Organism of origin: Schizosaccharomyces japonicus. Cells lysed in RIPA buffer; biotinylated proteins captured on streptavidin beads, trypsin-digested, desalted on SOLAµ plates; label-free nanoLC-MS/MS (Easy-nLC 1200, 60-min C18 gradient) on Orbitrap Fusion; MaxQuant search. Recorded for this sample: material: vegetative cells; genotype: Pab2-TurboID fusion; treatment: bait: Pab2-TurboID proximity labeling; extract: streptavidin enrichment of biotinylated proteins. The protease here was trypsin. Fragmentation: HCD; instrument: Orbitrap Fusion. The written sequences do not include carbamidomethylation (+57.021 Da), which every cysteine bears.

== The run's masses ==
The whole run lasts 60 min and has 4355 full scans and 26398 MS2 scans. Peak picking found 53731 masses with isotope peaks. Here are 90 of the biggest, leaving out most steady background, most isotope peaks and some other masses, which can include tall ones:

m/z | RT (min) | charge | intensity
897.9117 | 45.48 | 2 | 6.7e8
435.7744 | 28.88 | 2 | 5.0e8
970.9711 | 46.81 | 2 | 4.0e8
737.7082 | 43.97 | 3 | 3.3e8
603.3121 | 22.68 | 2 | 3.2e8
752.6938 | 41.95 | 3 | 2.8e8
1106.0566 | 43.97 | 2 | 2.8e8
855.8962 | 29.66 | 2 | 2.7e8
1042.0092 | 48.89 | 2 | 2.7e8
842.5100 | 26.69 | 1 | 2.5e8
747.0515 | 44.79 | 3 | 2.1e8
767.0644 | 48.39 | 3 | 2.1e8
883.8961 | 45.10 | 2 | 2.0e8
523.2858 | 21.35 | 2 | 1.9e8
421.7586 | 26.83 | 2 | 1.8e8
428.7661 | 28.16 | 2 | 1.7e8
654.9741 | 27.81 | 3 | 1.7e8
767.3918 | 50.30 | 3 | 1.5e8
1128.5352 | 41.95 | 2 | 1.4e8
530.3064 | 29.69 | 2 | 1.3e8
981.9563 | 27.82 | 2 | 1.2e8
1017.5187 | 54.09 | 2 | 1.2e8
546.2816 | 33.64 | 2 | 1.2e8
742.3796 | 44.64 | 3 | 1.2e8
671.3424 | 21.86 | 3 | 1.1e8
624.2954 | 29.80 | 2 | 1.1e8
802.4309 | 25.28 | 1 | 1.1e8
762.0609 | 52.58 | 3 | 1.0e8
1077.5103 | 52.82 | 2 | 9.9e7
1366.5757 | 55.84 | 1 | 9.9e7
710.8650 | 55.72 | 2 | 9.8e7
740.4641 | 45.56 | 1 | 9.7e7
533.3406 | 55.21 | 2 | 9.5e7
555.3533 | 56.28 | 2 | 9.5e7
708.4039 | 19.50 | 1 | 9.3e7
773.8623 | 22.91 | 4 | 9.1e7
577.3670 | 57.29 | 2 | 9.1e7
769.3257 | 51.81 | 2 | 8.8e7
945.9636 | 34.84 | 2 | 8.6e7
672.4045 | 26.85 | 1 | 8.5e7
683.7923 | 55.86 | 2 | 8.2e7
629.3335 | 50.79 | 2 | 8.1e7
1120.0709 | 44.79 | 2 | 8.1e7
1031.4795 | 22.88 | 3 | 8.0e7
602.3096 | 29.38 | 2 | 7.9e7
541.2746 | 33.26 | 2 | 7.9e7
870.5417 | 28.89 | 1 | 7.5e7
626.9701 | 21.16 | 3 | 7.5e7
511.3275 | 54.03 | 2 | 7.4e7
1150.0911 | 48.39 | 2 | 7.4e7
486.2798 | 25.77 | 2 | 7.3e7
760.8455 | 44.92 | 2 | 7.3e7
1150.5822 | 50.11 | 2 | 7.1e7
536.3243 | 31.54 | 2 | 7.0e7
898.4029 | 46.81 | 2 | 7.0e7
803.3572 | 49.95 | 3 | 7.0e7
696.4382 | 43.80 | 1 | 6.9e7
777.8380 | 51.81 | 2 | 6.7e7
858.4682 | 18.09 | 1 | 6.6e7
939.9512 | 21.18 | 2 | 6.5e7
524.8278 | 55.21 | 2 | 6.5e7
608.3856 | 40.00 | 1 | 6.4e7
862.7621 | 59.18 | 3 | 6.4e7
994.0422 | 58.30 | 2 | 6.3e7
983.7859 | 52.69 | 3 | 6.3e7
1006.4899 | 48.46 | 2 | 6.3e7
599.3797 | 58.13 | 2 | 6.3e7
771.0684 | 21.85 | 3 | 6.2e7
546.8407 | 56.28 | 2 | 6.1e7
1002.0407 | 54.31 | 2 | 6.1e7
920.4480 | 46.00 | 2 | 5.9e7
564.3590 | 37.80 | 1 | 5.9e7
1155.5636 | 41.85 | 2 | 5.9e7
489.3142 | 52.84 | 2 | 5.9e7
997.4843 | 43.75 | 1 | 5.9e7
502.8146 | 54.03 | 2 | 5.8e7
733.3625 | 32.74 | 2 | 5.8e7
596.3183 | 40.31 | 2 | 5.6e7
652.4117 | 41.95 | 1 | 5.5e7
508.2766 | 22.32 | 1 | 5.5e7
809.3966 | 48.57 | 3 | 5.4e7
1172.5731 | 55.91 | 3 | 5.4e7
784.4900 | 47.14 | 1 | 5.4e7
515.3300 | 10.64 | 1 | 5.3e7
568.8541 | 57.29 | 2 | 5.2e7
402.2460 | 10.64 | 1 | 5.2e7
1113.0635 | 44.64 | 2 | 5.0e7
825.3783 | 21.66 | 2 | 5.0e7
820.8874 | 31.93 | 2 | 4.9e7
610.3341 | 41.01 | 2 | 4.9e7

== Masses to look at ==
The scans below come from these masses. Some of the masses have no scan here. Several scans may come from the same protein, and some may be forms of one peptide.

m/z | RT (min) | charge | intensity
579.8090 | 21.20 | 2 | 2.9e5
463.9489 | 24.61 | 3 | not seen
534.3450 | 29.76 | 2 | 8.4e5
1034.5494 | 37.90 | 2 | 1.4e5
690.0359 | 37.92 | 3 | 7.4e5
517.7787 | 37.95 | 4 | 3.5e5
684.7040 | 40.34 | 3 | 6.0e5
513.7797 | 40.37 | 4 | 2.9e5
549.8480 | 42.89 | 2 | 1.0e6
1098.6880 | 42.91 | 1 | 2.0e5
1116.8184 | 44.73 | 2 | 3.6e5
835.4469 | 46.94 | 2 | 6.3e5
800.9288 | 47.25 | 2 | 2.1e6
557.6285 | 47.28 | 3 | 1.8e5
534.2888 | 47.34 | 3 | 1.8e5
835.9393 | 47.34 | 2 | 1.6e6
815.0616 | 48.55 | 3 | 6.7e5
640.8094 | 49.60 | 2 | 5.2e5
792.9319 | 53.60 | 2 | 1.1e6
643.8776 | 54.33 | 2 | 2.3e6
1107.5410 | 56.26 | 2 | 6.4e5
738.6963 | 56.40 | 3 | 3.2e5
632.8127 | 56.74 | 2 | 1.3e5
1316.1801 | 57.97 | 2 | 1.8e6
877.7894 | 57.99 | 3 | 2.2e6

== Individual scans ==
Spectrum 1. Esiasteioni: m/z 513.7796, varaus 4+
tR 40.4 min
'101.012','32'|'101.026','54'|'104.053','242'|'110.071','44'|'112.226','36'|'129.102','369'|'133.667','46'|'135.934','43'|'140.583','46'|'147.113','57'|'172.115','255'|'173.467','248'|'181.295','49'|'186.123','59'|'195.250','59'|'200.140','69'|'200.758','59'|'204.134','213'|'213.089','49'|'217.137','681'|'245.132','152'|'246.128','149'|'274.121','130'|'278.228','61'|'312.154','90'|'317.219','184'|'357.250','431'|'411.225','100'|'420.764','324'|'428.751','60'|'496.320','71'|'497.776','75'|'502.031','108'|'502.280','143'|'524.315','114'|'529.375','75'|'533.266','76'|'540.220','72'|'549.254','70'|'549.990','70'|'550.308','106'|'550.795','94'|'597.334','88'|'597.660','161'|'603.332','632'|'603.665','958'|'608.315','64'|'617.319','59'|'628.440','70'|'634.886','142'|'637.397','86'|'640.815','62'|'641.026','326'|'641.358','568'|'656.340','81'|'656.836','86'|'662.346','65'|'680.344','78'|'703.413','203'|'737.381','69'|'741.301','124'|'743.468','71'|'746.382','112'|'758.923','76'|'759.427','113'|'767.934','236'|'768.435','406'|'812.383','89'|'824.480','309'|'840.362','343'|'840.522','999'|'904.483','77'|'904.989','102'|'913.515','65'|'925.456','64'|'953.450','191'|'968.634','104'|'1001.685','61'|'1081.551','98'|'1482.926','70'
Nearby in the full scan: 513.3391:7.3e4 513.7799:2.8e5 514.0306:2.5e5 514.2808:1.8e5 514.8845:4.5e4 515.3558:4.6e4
Peptide matches:
1. MLCIEHSNVKPDVVILGK - 0.99
From: Ornithine aminotransferase (car2, B6JVS7)
Ions assigned: [(104.053, "imm(M)"), (110.071, "imm(H)"), (129.102, "y1-H2O"), (147.113, "y1"), (186.123, "y2-H2O"), (204.134, "y2"), (213.089, "int(PD)"), (217.137, "a2"), (245.132, "b2"), (246.128, "int(LC-CO)"), (274.121, "int(LC)"), (312.154, "int(PDV)"), (317.219, "y3"), (411.225, "int(PDVV)"), (420.764, "y8++"), (529.375, "y5"), (549.990, "y15+++"), (603.332, "y16+++"), (603.665, "y16+++ iso1"), (628.440, "y6"), (634.886, "y12++"), (637.397, "int(PDVVIL)"), (641.026, "y17+++"), (641.358, "y17+++ iso1"), (703.413, "y13++"), (743.468, "y7"), (758.923, "y14-H2O++"), (759.427, "y14-NH3++"), (767.934, "y14++"), (768.435, "y14++ iso1"), (824.480, "y15++"), (840.522, "y8"), (904.483, "y16++"), (904.989, "y16++ iso1")]

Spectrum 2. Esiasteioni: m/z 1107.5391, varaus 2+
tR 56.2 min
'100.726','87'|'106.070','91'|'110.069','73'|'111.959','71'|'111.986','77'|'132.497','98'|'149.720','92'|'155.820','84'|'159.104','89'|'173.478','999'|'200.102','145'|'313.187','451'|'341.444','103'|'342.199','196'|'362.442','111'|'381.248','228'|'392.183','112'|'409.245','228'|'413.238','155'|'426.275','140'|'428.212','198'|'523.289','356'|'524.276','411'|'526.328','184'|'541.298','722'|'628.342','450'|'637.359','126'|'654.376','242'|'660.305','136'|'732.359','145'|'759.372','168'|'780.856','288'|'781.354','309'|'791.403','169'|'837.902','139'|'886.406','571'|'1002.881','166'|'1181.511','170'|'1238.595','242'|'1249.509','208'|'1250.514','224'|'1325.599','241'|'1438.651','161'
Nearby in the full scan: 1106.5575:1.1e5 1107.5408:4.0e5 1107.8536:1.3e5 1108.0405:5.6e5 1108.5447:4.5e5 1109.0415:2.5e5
Peptide matches:
1. QALIDLPTIDM[Oxidation]TPFQESAAH - 0.90
From: Ornithine aminotransferase (car2, B6JVS7)
Ions assigned: [(110.069, "imm(H)"), (200.102, "b2"), (313.187, "b3"), (409.245, "b4-NH3"), (413.238, "int(ALID)"), (426.275, "b4"), (523.289, "b5-H2O"), (524.276, "b5-NH3"), (541.298, "b5"), (637.359, "b6-NH3"), (654.376, "b6"), (780.856, "y14++"), (781.354, "y14++ iso1"), (886.406, "y8"), (1249.509, "y11"), (1250.514, "y11 iso1")]

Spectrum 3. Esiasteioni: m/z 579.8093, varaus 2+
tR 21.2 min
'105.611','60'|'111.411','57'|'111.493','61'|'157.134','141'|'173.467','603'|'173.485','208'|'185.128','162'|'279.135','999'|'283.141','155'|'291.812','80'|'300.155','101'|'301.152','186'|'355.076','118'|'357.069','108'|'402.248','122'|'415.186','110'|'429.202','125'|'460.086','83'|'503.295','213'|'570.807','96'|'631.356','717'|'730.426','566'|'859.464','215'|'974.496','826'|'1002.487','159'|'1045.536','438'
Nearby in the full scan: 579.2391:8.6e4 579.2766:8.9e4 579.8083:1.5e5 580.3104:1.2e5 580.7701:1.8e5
Peptide matches:
1. IADEVQTGVAR - 0.99
From: Ornithine aminotransferase (car2, B6JVS7)
Ions assigned: [(157.134, "a2"), (185.128, "b2"), (300.155, "b3"), (402.248, "y4"), (415.186, "int(ADEV)"), (429.202, "b4"), (503.295, "y5"), (570.807, "parent-H2O++"), (631.356, "y6"), (730.426, "y7"), (859.464, "y8"), (974.496, "y9"), (1045.536, "y10")]

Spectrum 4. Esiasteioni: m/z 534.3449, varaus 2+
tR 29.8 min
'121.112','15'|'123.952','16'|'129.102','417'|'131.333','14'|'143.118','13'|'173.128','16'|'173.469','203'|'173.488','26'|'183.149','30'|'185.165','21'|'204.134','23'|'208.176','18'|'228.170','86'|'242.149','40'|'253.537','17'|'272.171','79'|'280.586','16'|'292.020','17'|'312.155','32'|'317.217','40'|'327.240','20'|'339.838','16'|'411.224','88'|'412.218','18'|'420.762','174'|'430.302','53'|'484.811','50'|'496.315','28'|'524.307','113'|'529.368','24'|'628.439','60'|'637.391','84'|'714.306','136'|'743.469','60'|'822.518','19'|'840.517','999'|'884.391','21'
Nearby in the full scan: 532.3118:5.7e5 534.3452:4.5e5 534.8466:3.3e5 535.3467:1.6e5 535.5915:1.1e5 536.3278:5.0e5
Compared with scan 1, the neutral mass is about 984.41 Da lighter. The peaks in common include that scan's y2, y3, y5, y6, y7, y8 and y8++.
Peptide matches:
1. VKPDVVILGK - 0.99
From: Ornithine aminotransferase (car2, B6JVS7)
Ions assigned: [(129.102, "y1-H2O"), (204.134, "y2"), (228.170, "b2"), (312.155, "int(PDV)"), (317.217, "y3"), (411.224, "int(PDVV)"), (420.762, "y8++"), (430.302, "y4"), (484.811, "y9++"), (524.307, "int(PDVVI)"), (529.368, "y5"), (628.439, "y6"), (637.391, "int(PDVVIL)"), (743.469, "y7"), (840.517, "y8")]

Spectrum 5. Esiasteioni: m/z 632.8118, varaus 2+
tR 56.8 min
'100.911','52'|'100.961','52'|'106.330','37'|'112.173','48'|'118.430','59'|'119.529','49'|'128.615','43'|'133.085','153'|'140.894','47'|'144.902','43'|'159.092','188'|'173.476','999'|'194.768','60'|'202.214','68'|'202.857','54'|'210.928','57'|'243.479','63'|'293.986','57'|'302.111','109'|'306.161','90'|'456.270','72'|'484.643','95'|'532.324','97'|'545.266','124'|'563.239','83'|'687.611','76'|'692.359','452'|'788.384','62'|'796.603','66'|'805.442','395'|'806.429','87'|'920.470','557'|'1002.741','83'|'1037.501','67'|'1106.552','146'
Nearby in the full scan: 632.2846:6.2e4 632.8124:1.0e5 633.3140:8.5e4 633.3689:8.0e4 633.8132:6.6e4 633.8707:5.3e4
Peptide matches:
1. SAWDLCLIMR - 0.99
From: Ornithine aminotransferase (car2, B6JVS7)
Ions assigned: [(159.092, "imm(W)"), (302.111, "int(WD)"), (306.161, "y2"), (532.324, "y4"), (545.266, "y8-NH3++"), (692.359, "y5"), (805.442, "y6"), (920.470, "y7"), (1106.552, "y8")]

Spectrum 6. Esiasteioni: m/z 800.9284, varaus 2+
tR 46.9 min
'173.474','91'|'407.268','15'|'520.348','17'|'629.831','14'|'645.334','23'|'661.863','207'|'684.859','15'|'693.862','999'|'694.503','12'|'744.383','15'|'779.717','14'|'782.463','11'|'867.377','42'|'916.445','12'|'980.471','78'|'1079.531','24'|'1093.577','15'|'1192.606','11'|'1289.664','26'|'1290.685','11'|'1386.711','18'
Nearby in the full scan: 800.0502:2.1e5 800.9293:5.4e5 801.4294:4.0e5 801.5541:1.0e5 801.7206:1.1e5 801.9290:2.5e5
Peptide matches:
1. LTPPLVISEEDLM[Oxidation]K - 0.99
From: Ornithine aminotransferase (car2, B6JVS7)
Ions assigned: [(407.268, "int(PPLV)"), (520.348, "int(PPLVI)"), (645.334, "y11++"), (661.863, "y12-CH4SO++"), (684.859, "y12-H2O++"), (693.862, "y12++"), (744.383, "y13++"), (867.377, "y7"), (980.471, "y8"), (1079.531, "y9"), (1192.606, "y10"), (1289.664, "y11"), (1386.711, "y12")]

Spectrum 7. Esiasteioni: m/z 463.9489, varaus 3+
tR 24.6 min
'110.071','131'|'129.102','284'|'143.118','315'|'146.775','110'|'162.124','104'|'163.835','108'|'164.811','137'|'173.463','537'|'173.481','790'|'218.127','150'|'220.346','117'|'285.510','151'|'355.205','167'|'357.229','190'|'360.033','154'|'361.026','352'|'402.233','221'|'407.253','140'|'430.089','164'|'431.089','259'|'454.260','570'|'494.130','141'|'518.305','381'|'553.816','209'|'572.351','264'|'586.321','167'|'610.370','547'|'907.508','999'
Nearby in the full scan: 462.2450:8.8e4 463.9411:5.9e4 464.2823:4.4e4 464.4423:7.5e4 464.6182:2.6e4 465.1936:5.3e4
Peptide matches:
1. GILAKPTHGNIIR - 0.99
From: Ornithine aminotransferase (car2, B6JVS7)
Ions assigned: [(110.071, "imm(H)"), (143.118, "a2"), (355.205, "y6++"), (454.260, "y8++"), (518.305, "y9++"), (553.816, "y10++"), (572.351, "y5"), (610.370, "y11++"), (907.508, "y8")]

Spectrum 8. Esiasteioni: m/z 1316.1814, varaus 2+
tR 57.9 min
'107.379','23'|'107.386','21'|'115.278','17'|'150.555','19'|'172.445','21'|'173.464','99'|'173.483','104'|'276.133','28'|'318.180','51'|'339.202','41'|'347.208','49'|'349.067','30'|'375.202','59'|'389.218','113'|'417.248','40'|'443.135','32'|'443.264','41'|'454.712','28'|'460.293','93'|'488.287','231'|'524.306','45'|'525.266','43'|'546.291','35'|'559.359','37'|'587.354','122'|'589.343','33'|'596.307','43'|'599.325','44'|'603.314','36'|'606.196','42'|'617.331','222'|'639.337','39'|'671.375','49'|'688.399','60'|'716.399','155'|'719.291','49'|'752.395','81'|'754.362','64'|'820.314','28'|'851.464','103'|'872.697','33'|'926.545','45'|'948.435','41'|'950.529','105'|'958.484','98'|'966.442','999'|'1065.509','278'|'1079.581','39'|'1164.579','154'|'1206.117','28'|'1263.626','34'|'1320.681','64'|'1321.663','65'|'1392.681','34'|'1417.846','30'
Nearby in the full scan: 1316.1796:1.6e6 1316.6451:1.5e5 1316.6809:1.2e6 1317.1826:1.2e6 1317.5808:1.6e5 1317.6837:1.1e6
Peptide matches:
1. VAGFLVEPIQGEAGVVVPDDDYLTK - 0.99
From: Ornithine aminotransferase (car2, B6JVS7)
Ions assigned: [(276.133, "int(AGF)"), (318.180, "int(GFL)"), (339.202, "int(PIQ)"), (347.208, "a4"), (375.202, "b4"), (389.218, "int(AGFL)"), (417.248, "int(GFLV)"), (460.293, "a5"), (488.287, "b5"), (524.306, "y4"), (525.266, "int(PIQGE)"), (559.359, "a6"), (587.354, "b6"), (596.307, "int(PIQGEA)"), (639.337, "y5"), (688.399, "a7"), (716.399, "b7"), (719.291, "int(PDDDYL)"), (754.362, "y6"), (948.435, "y8-H2O"), (958.484, "y18++"), (966.442, "y8"), (1065.509, "y9"), (1164.579, "y10")]

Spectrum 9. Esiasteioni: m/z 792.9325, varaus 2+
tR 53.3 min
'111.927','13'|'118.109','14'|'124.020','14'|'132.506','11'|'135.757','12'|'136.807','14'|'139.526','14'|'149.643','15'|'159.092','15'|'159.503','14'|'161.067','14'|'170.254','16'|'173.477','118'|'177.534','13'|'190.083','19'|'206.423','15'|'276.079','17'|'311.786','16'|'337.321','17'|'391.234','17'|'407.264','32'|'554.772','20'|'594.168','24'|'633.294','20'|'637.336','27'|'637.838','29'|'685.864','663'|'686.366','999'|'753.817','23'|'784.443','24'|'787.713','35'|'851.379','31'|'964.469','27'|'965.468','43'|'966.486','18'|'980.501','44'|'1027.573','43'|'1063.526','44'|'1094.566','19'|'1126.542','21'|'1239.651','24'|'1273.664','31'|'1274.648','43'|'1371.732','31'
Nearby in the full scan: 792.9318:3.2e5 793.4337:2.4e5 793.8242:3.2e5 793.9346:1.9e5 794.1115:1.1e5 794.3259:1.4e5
Against scan 6, this peptide measures about 15.99 Da lighter. Moved by the same mass, divided by the ion's charge: scan 6's y7 to 851.379, y8 to 964.469, y9 to 1063.526, y11 to 1273.664, y11++ to 637.336.
Peptide matches:
1. LTPPLVISEEDLMK - 0.90
From: Ornithine aminotransferase (car2, B6JVS7)
Ions assigned: [(391.234, "y3"), (407.264, "int(PPLV)"), (637.336, "y11++"), (637.838, "y11++ iso1"), (685.864, "y12++"), (686.366, "y12++ iso1"), (851.379, "y7"), (964.469, "y8"), (1063.526, "y9"), (1273.664, "y11")]

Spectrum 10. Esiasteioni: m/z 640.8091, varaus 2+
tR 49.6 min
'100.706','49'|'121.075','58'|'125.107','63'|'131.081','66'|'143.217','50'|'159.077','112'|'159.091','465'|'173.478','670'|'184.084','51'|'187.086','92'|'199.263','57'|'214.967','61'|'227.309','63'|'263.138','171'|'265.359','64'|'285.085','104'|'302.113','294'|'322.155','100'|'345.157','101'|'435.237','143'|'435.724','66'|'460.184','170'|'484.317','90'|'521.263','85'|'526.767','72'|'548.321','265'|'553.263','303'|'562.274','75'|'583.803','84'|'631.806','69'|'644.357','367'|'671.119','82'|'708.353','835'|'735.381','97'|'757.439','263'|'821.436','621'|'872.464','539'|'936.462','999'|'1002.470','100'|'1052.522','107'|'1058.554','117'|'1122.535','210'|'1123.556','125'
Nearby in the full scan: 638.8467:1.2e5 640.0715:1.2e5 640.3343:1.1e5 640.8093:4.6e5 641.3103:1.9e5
Against scan 5, this peptide measures about 15.99 Da heavier. Moved by the same mass: that scan's y2 to 322.155, y4 to 548.321, y5 to 708.353, y6 to 821.436, y7 to 936.462.
Peptide matches:
1. SAWDLCLIM[Oxidation]R - 0.99
From: Ornithine aminotransferase (car2, B6JVS7)
Ions assigned: [(131.081, "a2"), (159.077, "b2"), (159.091, "imm(W)"), (302.113, "int(WD)"), (322.155, "y2"), (345.157, "b3"), (435.237, "y3"), (460.184, "b4"), (548.321, "y4"), (553.263, "y8-NH3++"), (631.806, "parent-H2O++"), (644.357, "y5-CH4SO"), (708.353, "y5"), (757.439, "y6-CH4SO"), (821.436, "y6"), (872.464, "y7-CH4SO"), (936.462, "y7"), (1122.535, "y8")]

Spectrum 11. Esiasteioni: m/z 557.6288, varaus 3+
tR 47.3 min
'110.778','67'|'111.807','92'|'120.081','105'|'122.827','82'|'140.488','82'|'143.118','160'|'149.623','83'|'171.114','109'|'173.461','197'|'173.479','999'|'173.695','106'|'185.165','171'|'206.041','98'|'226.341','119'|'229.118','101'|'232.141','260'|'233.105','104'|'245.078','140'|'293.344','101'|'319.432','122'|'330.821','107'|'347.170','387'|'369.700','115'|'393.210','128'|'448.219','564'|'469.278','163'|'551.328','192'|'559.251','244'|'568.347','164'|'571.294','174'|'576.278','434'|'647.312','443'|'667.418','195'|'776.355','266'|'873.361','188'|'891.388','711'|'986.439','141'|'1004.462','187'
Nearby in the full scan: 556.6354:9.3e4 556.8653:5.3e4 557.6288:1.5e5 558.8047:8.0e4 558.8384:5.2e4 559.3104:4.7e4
Peptide matches:
1. GLLNAVVIDEAQTN[Deamidated]GR - 0.99
From: Ornithine aminotransferase (car2, B6JVS7)
Ions assigned: [(143.118, "a2"), (171.114, "b2"), (229.118, "int(ID)"), (232.141, "y2"), (245.078, "int(DE)"), (347.170, "y3"), (448.219, "y4"), (469.278, "b5"), (551.328, "b6-NH3"), (559.251, "y5-NH3"), (568.347, "b6"), (576.278, "y5"), (647.312, "y6"), (667.418, "b7"), (776.355, "y7"), (873.361, "y8-H2O"), (891.388, "y8"), (1004.462, "y9")]

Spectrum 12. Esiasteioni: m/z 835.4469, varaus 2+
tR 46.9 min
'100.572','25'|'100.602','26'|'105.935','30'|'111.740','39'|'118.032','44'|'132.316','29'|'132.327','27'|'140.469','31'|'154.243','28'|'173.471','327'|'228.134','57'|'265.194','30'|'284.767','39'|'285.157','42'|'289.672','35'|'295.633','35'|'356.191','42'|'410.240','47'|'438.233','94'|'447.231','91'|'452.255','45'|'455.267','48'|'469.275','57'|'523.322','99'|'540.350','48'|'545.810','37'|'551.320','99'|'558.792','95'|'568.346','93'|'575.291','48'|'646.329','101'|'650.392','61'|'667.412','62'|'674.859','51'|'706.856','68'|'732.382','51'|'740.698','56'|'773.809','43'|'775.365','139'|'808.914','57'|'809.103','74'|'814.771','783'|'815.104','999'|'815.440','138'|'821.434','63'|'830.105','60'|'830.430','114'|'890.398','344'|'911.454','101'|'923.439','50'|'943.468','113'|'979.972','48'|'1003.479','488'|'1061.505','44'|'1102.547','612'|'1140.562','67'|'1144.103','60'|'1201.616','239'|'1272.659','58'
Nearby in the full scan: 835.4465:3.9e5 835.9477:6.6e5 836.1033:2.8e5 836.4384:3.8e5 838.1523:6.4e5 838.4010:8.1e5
Compared with scan 11, this peptide measures about 0.99 Da lighter. The peaks in common include scan 11's b5, b6 and b7. Moved by the same mass: scan 11's y4 to 447.231, y5 to 575.291, y6 to 646.329, y7 to 775.365, y8 to 890.398.
Peptide matches:
1. GLLNAVVIDEAQTNGR - 0.99
From: Ornithine aminotransferase (car2, B6JVS7)
Ions assigned: [(285.157, "int(NAV)"), (447.231, "y4"), (452.255, "b5-NH3"), (469.275, "b5"), (540.350, "a6"), (551.320, "b6-NH3"), (568.346, "b6"), (575.291, "y5"), (646.329, "y6"), (650.392, "b7-NH3"), (667.412, "b7"), (775.365, "y7"), (890.398, "y8"), (1003.479, "y9"), (1102.547, "y10"), (1201.616, "y11"), (1272.659, "y12")]

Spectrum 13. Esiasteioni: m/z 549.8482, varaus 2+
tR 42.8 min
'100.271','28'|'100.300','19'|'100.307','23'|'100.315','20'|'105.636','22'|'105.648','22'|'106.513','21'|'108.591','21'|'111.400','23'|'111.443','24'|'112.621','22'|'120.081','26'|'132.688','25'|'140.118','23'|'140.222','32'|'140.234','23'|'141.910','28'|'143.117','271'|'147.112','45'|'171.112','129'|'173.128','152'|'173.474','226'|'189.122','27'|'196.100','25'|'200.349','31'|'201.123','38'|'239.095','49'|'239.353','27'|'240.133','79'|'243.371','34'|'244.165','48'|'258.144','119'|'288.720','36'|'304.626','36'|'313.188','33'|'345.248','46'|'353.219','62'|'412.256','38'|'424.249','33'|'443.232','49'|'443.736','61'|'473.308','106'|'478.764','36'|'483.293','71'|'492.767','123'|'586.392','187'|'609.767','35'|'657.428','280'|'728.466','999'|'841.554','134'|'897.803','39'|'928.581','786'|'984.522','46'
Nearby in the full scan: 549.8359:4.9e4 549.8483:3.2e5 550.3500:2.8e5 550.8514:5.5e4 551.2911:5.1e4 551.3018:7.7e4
Peptide matches:
1. AVSIAALQVVK - 0.99
From: Ornithine aminotransferase (car2, B6JVS7)
Ions assigned: [(143.117, "a2"), (147.112, "y1"), (171.112, "b2"), (173.128, "int(SI-CO)"), (201.123, "int(SI)"), (240.133, "b3-H2O"), (258.144, "b3"), (313.188, "int(ALQ)"), (345.248, "y3"), (353.219, "b4-H2O"), (412.256, "int(ALQV)"), (424.249, "b5-H2O"), (473.308, "y4"), (586.392, "y5"), (657.428, "y6"), (728.466, "y7"), (841.554, "y8"), (928.581, "y9")]

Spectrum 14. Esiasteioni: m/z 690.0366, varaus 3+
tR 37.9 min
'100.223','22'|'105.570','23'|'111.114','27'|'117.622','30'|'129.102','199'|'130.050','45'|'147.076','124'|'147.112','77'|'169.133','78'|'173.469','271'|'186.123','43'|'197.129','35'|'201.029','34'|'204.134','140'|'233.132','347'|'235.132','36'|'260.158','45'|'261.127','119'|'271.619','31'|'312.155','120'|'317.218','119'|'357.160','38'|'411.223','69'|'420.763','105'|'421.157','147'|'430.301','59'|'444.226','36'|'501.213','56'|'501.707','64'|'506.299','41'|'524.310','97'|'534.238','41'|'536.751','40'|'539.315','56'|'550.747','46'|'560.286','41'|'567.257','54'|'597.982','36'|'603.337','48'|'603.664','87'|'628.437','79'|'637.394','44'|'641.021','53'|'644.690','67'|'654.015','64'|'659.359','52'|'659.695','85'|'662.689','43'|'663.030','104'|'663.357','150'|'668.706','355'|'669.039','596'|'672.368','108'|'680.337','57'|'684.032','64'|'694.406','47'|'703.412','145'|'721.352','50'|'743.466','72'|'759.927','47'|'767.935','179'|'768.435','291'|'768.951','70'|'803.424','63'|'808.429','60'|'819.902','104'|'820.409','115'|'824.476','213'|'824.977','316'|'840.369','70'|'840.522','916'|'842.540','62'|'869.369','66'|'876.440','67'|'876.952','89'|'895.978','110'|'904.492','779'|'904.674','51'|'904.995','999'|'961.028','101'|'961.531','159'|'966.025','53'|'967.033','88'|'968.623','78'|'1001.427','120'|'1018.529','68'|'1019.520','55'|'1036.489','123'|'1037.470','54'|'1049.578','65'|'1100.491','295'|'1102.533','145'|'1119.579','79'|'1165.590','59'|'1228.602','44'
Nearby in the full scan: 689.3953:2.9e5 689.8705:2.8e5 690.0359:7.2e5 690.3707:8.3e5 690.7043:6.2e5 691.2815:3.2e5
Relative to scan 1, this peptide measures about 16.00 Da heavier. The peaks in common include scan 1's y7, y8, y8++, y13++, y14++, y15++, y16++ and y17+++. Shifted by that mass: that scan's b2 to 261.127.
Peptide matches:
1. M[Oxidation]LCIEHSNVKPDVVILGK - 0.99
From: Ornithine aminotransferase (car2, B6JVS7)
Ions assigned: [(129.102, "y1-H2O"), (147.112, "y1"), (186.123, "y2-H2O"), (197.129, "b2-CH4SO"), (204.134, "y2"), (233.132, "a2"), (261.127, "b2"), (312.155, "int(PDV)"), (317.218, "y3"), (357.160, "b3-CH4SO"), (411.223, "int(PDVV)"), (420.763, "y8++"), (421.157, "b3"), (430.301, "y4"), (501.213, "b8++"), (524.310, "int(PDVVI)"), (534.238, "b4"), (550.747, "b9++"), (628.437, "y6"), (637.394, "int(PDVVIL)"), (641.021, "y17+++"), (668.706, "parent-CH4SO+++"), (669.039, "parent-CH4SO+++ iso1"), (684.032, "parent-H2O+++"), (694.406, "y13-H2O++"), (703.412, "y13++"), (743.466, "y7"), (767.935, "y14++"), (768.435, "y14++ iso1"), (819.902, "b14++"), (820.409, "b14++ iso1"), (824.476, "y15++"), (824.977, "y15++ iso1"), (840.522, "y8"), (869.369, "b7-H2O"), (876.440, "b15++"), (895.978, "y16-NH3++"), (904.492, "y16++"), (904.995, "y16++ iso1"), (961.028, "y17++"), (961.531, "y17++ iso1"), (968.623, "y9"), (1001.427, "b8"), (1036.489, "b9-CH4SO"), (1100.491, "b9")]

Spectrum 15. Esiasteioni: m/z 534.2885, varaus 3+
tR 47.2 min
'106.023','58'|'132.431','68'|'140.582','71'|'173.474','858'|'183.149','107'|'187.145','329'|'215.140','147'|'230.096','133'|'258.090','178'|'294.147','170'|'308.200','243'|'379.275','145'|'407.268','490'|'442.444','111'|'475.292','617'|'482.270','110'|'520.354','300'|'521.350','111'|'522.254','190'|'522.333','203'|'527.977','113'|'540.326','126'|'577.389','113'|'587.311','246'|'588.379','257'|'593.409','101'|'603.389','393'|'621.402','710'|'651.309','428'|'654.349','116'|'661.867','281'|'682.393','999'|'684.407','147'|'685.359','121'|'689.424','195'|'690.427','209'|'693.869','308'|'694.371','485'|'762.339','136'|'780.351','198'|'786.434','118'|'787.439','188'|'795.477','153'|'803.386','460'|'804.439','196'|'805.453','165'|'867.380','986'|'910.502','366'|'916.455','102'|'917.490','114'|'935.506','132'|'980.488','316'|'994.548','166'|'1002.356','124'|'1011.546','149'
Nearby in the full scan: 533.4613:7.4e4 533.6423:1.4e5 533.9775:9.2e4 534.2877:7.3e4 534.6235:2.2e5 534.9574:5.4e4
Peptide matches:
1. LTPPLVISEEDLM[Oxidation]K - 0.99
From: Ornithine aminotransferase (car2, B6JVS7)
Ions assigned: [(187.145, "a2"), (215.140, "b2"), (294.147, "y2"), (308.200, "int(PPL)"), (407.268, "int(PPLV)"), (520.354, "int(PPLVI)"), (522.254, "y4"), (522.333, "b5"), (587.311, "y5-CH4SO"), (593.409, "a6"), (603.389, "b6-H2O"), (621.402, "b6"), (651.309, "y5"), (661.867, "y12-CH4SO++"), (685.359, "y12-NH3++"), (693.869, "y12++"), (694.371, "y12++ iso1"), (762.339, "y6-H2O"), (780.351, "y6"), (803.386, "y7-CH4SO"), (867.380, "y7")]

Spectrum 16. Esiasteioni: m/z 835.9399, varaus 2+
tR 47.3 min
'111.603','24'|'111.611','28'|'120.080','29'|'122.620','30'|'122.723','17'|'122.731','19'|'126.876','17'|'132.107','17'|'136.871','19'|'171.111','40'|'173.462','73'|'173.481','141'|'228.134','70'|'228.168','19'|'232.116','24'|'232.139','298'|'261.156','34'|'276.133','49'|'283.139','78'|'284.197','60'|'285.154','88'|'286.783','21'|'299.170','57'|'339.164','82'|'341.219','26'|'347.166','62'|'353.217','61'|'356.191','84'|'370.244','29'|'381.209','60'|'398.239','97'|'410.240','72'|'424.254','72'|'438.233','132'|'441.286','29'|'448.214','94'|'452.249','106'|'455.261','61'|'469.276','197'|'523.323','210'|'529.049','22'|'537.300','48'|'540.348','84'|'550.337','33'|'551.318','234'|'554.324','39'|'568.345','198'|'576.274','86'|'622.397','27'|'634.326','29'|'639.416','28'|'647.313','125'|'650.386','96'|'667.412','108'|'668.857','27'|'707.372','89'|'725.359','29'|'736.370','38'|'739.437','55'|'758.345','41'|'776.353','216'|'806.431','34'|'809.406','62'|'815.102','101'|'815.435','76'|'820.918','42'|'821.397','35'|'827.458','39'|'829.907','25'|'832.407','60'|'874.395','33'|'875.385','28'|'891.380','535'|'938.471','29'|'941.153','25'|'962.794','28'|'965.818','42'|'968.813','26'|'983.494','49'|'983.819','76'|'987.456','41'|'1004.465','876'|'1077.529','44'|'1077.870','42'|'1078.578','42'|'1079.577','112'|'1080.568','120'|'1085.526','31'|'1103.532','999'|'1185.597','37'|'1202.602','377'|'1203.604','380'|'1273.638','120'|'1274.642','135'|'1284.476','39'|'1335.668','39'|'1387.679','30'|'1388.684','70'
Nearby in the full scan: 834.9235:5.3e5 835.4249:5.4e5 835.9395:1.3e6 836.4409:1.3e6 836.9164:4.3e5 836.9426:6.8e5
The same neutral mass as scan 11, in a different charge state and at about the same time. Recurring here: that scan's y2, y3, y4, y5, y6, y7, y8 and y9.
Peptide matches:
1. GLLNAVVIDEAQTN[Deamidated]GR - 0.99
From: Ornithine aminotransferase (car2, B6JVS7)
Ions assigned: [(171.111, "b2"), (228.134, "int(LN)"), (232.139, "y2"), (284.197, "b3"), (285.154, "int(NAV)"), (299.170, "int(LNA)"), (341.219, "int(LLN)"), (347.166, "y3"), (370.244, "a4"), (381.209, "b4-NH3"), (398.239, "b4"), (448.214, "y4"), (452.249, "b5-NH3"), (469.276, "b5"), (540.348, "a6"), (550.337, "b6-H2O"), (551.318, "b6-NH3"), (568.345, "b6"), (576.274, "y5"), (639.416, "a7"), (647.313, "y6"), (650.386, "b7-NH3"), (667.412, "b7"), (758.345, "y7-H2O"), (776.353, "y7"), (891.380, "y8"), (1004.465, "y9"), (1078.578, "b11-NH3"), (1085.526, "y10-H2O"), (1103.532, "y10"), (1202.602, "y11"), (1203.604, "y11 iso1"), (1273.638, "y12"), (1274.642, "y12 iso1"), (1387.679, "y13")]

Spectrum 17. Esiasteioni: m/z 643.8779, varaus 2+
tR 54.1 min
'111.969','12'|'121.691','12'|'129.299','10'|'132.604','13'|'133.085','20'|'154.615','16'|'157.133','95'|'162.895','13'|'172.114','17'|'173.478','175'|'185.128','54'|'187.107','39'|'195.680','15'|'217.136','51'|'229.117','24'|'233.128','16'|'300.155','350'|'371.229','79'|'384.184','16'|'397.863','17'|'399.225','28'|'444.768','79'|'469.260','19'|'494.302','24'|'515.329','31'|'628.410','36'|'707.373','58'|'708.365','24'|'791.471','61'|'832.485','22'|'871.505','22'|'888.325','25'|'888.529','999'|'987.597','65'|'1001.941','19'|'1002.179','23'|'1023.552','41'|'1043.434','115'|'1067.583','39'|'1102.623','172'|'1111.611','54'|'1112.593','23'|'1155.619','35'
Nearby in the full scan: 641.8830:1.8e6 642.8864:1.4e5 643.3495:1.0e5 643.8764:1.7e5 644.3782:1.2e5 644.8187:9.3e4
Peptide matches:
1. AIDVPYLQLVR - 0.99
From: Ornithine aminotransferase (car2, B6JVS7)
Ions assigned: [(157.133, "a2"), (185.128, "b2"), (229.117, "int(ID)"), (300.155, "b3"), (371.229, "a4"), (399.225, "b4"), (444.768, "y7++"), (494.302, "y8++"), (515.329, "y4"), (628.410, "y5"), (791.471, "y6"), (871.505, "y7-NH3"), (888.529, "y7"), (987.597, "y8"), (1102.623, "y9")]

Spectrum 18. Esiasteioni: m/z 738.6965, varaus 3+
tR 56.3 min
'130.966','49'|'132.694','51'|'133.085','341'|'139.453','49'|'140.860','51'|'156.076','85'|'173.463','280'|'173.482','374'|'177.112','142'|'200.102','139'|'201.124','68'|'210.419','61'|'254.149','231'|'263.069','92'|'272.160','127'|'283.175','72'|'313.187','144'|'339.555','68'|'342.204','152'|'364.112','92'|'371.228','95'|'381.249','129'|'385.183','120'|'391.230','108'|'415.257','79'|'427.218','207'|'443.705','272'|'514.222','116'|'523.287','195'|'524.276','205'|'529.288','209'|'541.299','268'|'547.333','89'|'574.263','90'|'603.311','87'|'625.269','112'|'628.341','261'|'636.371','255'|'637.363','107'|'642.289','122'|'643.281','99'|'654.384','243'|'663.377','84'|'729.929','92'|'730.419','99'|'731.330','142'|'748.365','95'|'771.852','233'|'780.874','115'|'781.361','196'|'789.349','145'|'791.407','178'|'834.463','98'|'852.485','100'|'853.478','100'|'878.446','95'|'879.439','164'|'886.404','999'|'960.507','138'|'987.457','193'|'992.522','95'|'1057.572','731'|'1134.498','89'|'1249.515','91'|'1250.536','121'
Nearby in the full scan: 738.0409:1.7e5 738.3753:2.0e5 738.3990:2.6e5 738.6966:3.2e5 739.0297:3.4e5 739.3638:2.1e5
Same neutral mass as scan 2, at another charge and at about the same time. The peaks in common include that scan's b2, b3, b5, b6, y8 and y11.
Peptide matches:
1. QALIDLPTIDM[Oxidation]TPFQESAAH - 0.99
From: Ornithine aminotransferase (car2, B6JVS7)
Ions assigned: [(156.076, "y1"), (200.102, "b2"), (263.069, "int(DM[Oxidation])"), (313.187, "b3"), (342.204, "int(LID)"), (385.183, "y4"), (427.218, "int(DLPT)"), (443.705, "y8++"), (514.222, "y5"), (523.287, "b5-H2O"), (524.276, "b5-NH3"), (541.299, "b5"), (625.269, "y11++"), (636.371, "b6-H2O"), (637.363, "b6-NH3"), (642.289, "y6"), (654.384, "b6"), (771.852, "y14-H2O++"), (789.349, "y7"), (834.463, "b8-H2O"), (852.485, "b8"), (886.404, "y8"), (987.457, "y9"), (1134.498, "y10"), (1249.515, "y11")]

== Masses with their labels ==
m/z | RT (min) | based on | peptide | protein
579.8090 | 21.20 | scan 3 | IADEVQTGVAR | car2
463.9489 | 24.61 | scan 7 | GILAKPTHGNIIR | car2
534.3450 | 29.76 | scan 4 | VKPDVVILGK | car2
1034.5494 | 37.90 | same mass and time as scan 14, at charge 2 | M[Oxidation]LCIEHSNVKPDVVILGK | car2
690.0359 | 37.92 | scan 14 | M[Oxidation]LCIEHSNVKPDVVILGK | car2
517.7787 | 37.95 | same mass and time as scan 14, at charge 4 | M[Oxidation]LCIEHSNVKPDVVILGK | car2
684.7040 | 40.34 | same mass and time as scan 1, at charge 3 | MLCIEHSNVKPDVVILGK | car2
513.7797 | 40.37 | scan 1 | MLCIEHSNVKPDVVILGK | car2
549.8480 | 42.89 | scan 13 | AVSIAALQVVK | car2
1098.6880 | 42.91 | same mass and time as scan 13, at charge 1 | AVSIAALQVVK | car2
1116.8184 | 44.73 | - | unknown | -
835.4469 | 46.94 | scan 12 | GLLNAVVIDEAQTNGR | car2
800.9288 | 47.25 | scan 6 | LTPPLVISEEDLM[Oxidation]K | car2
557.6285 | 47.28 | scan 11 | GLLNAVVIDEAQTN[Deamidated]GR | car2
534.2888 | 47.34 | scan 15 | LTPPLVISEEDLM[Oxidation]K | car2
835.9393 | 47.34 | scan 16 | GLLNAVVIDEAQTN[Deamidated]GR | car2
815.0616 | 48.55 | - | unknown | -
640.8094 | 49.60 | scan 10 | SAWDLCLIM[Oxidation]R | car2
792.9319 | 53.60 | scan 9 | LTPPLVISEEDLMK | car2
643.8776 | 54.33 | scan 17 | AIDVPYLQLVR | car2
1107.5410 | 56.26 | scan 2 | QALIDLPTIDM[Oxidation]TPFQESAAH | car2
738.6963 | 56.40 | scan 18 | QALIDLPTIDM[Oxidation]TPFQESAAH | car2
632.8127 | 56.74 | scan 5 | SAWDLCLIMR | car2
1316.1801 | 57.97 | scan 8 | VAGFLVEPIQGEAGVVVPDDDYLTK | car2
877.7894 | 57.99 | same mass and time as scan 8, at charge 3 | VAGFLVEPIQGEAGVVVPDDDYLTK | car2

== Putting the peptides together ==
- Scans 1, 2, 3, 4, 5, 6, 7, 8, 9, 10, 11, 12, 13, 14, 15, 16, 17 and 18: 11 peptides of Ornithine aminotransferase (car2, B6JVS7). These scans cover residues 204-228, 241-251, 255-272, 311-321, 342-352, 355-380, 383-409 and 416-435 of its 435 residues.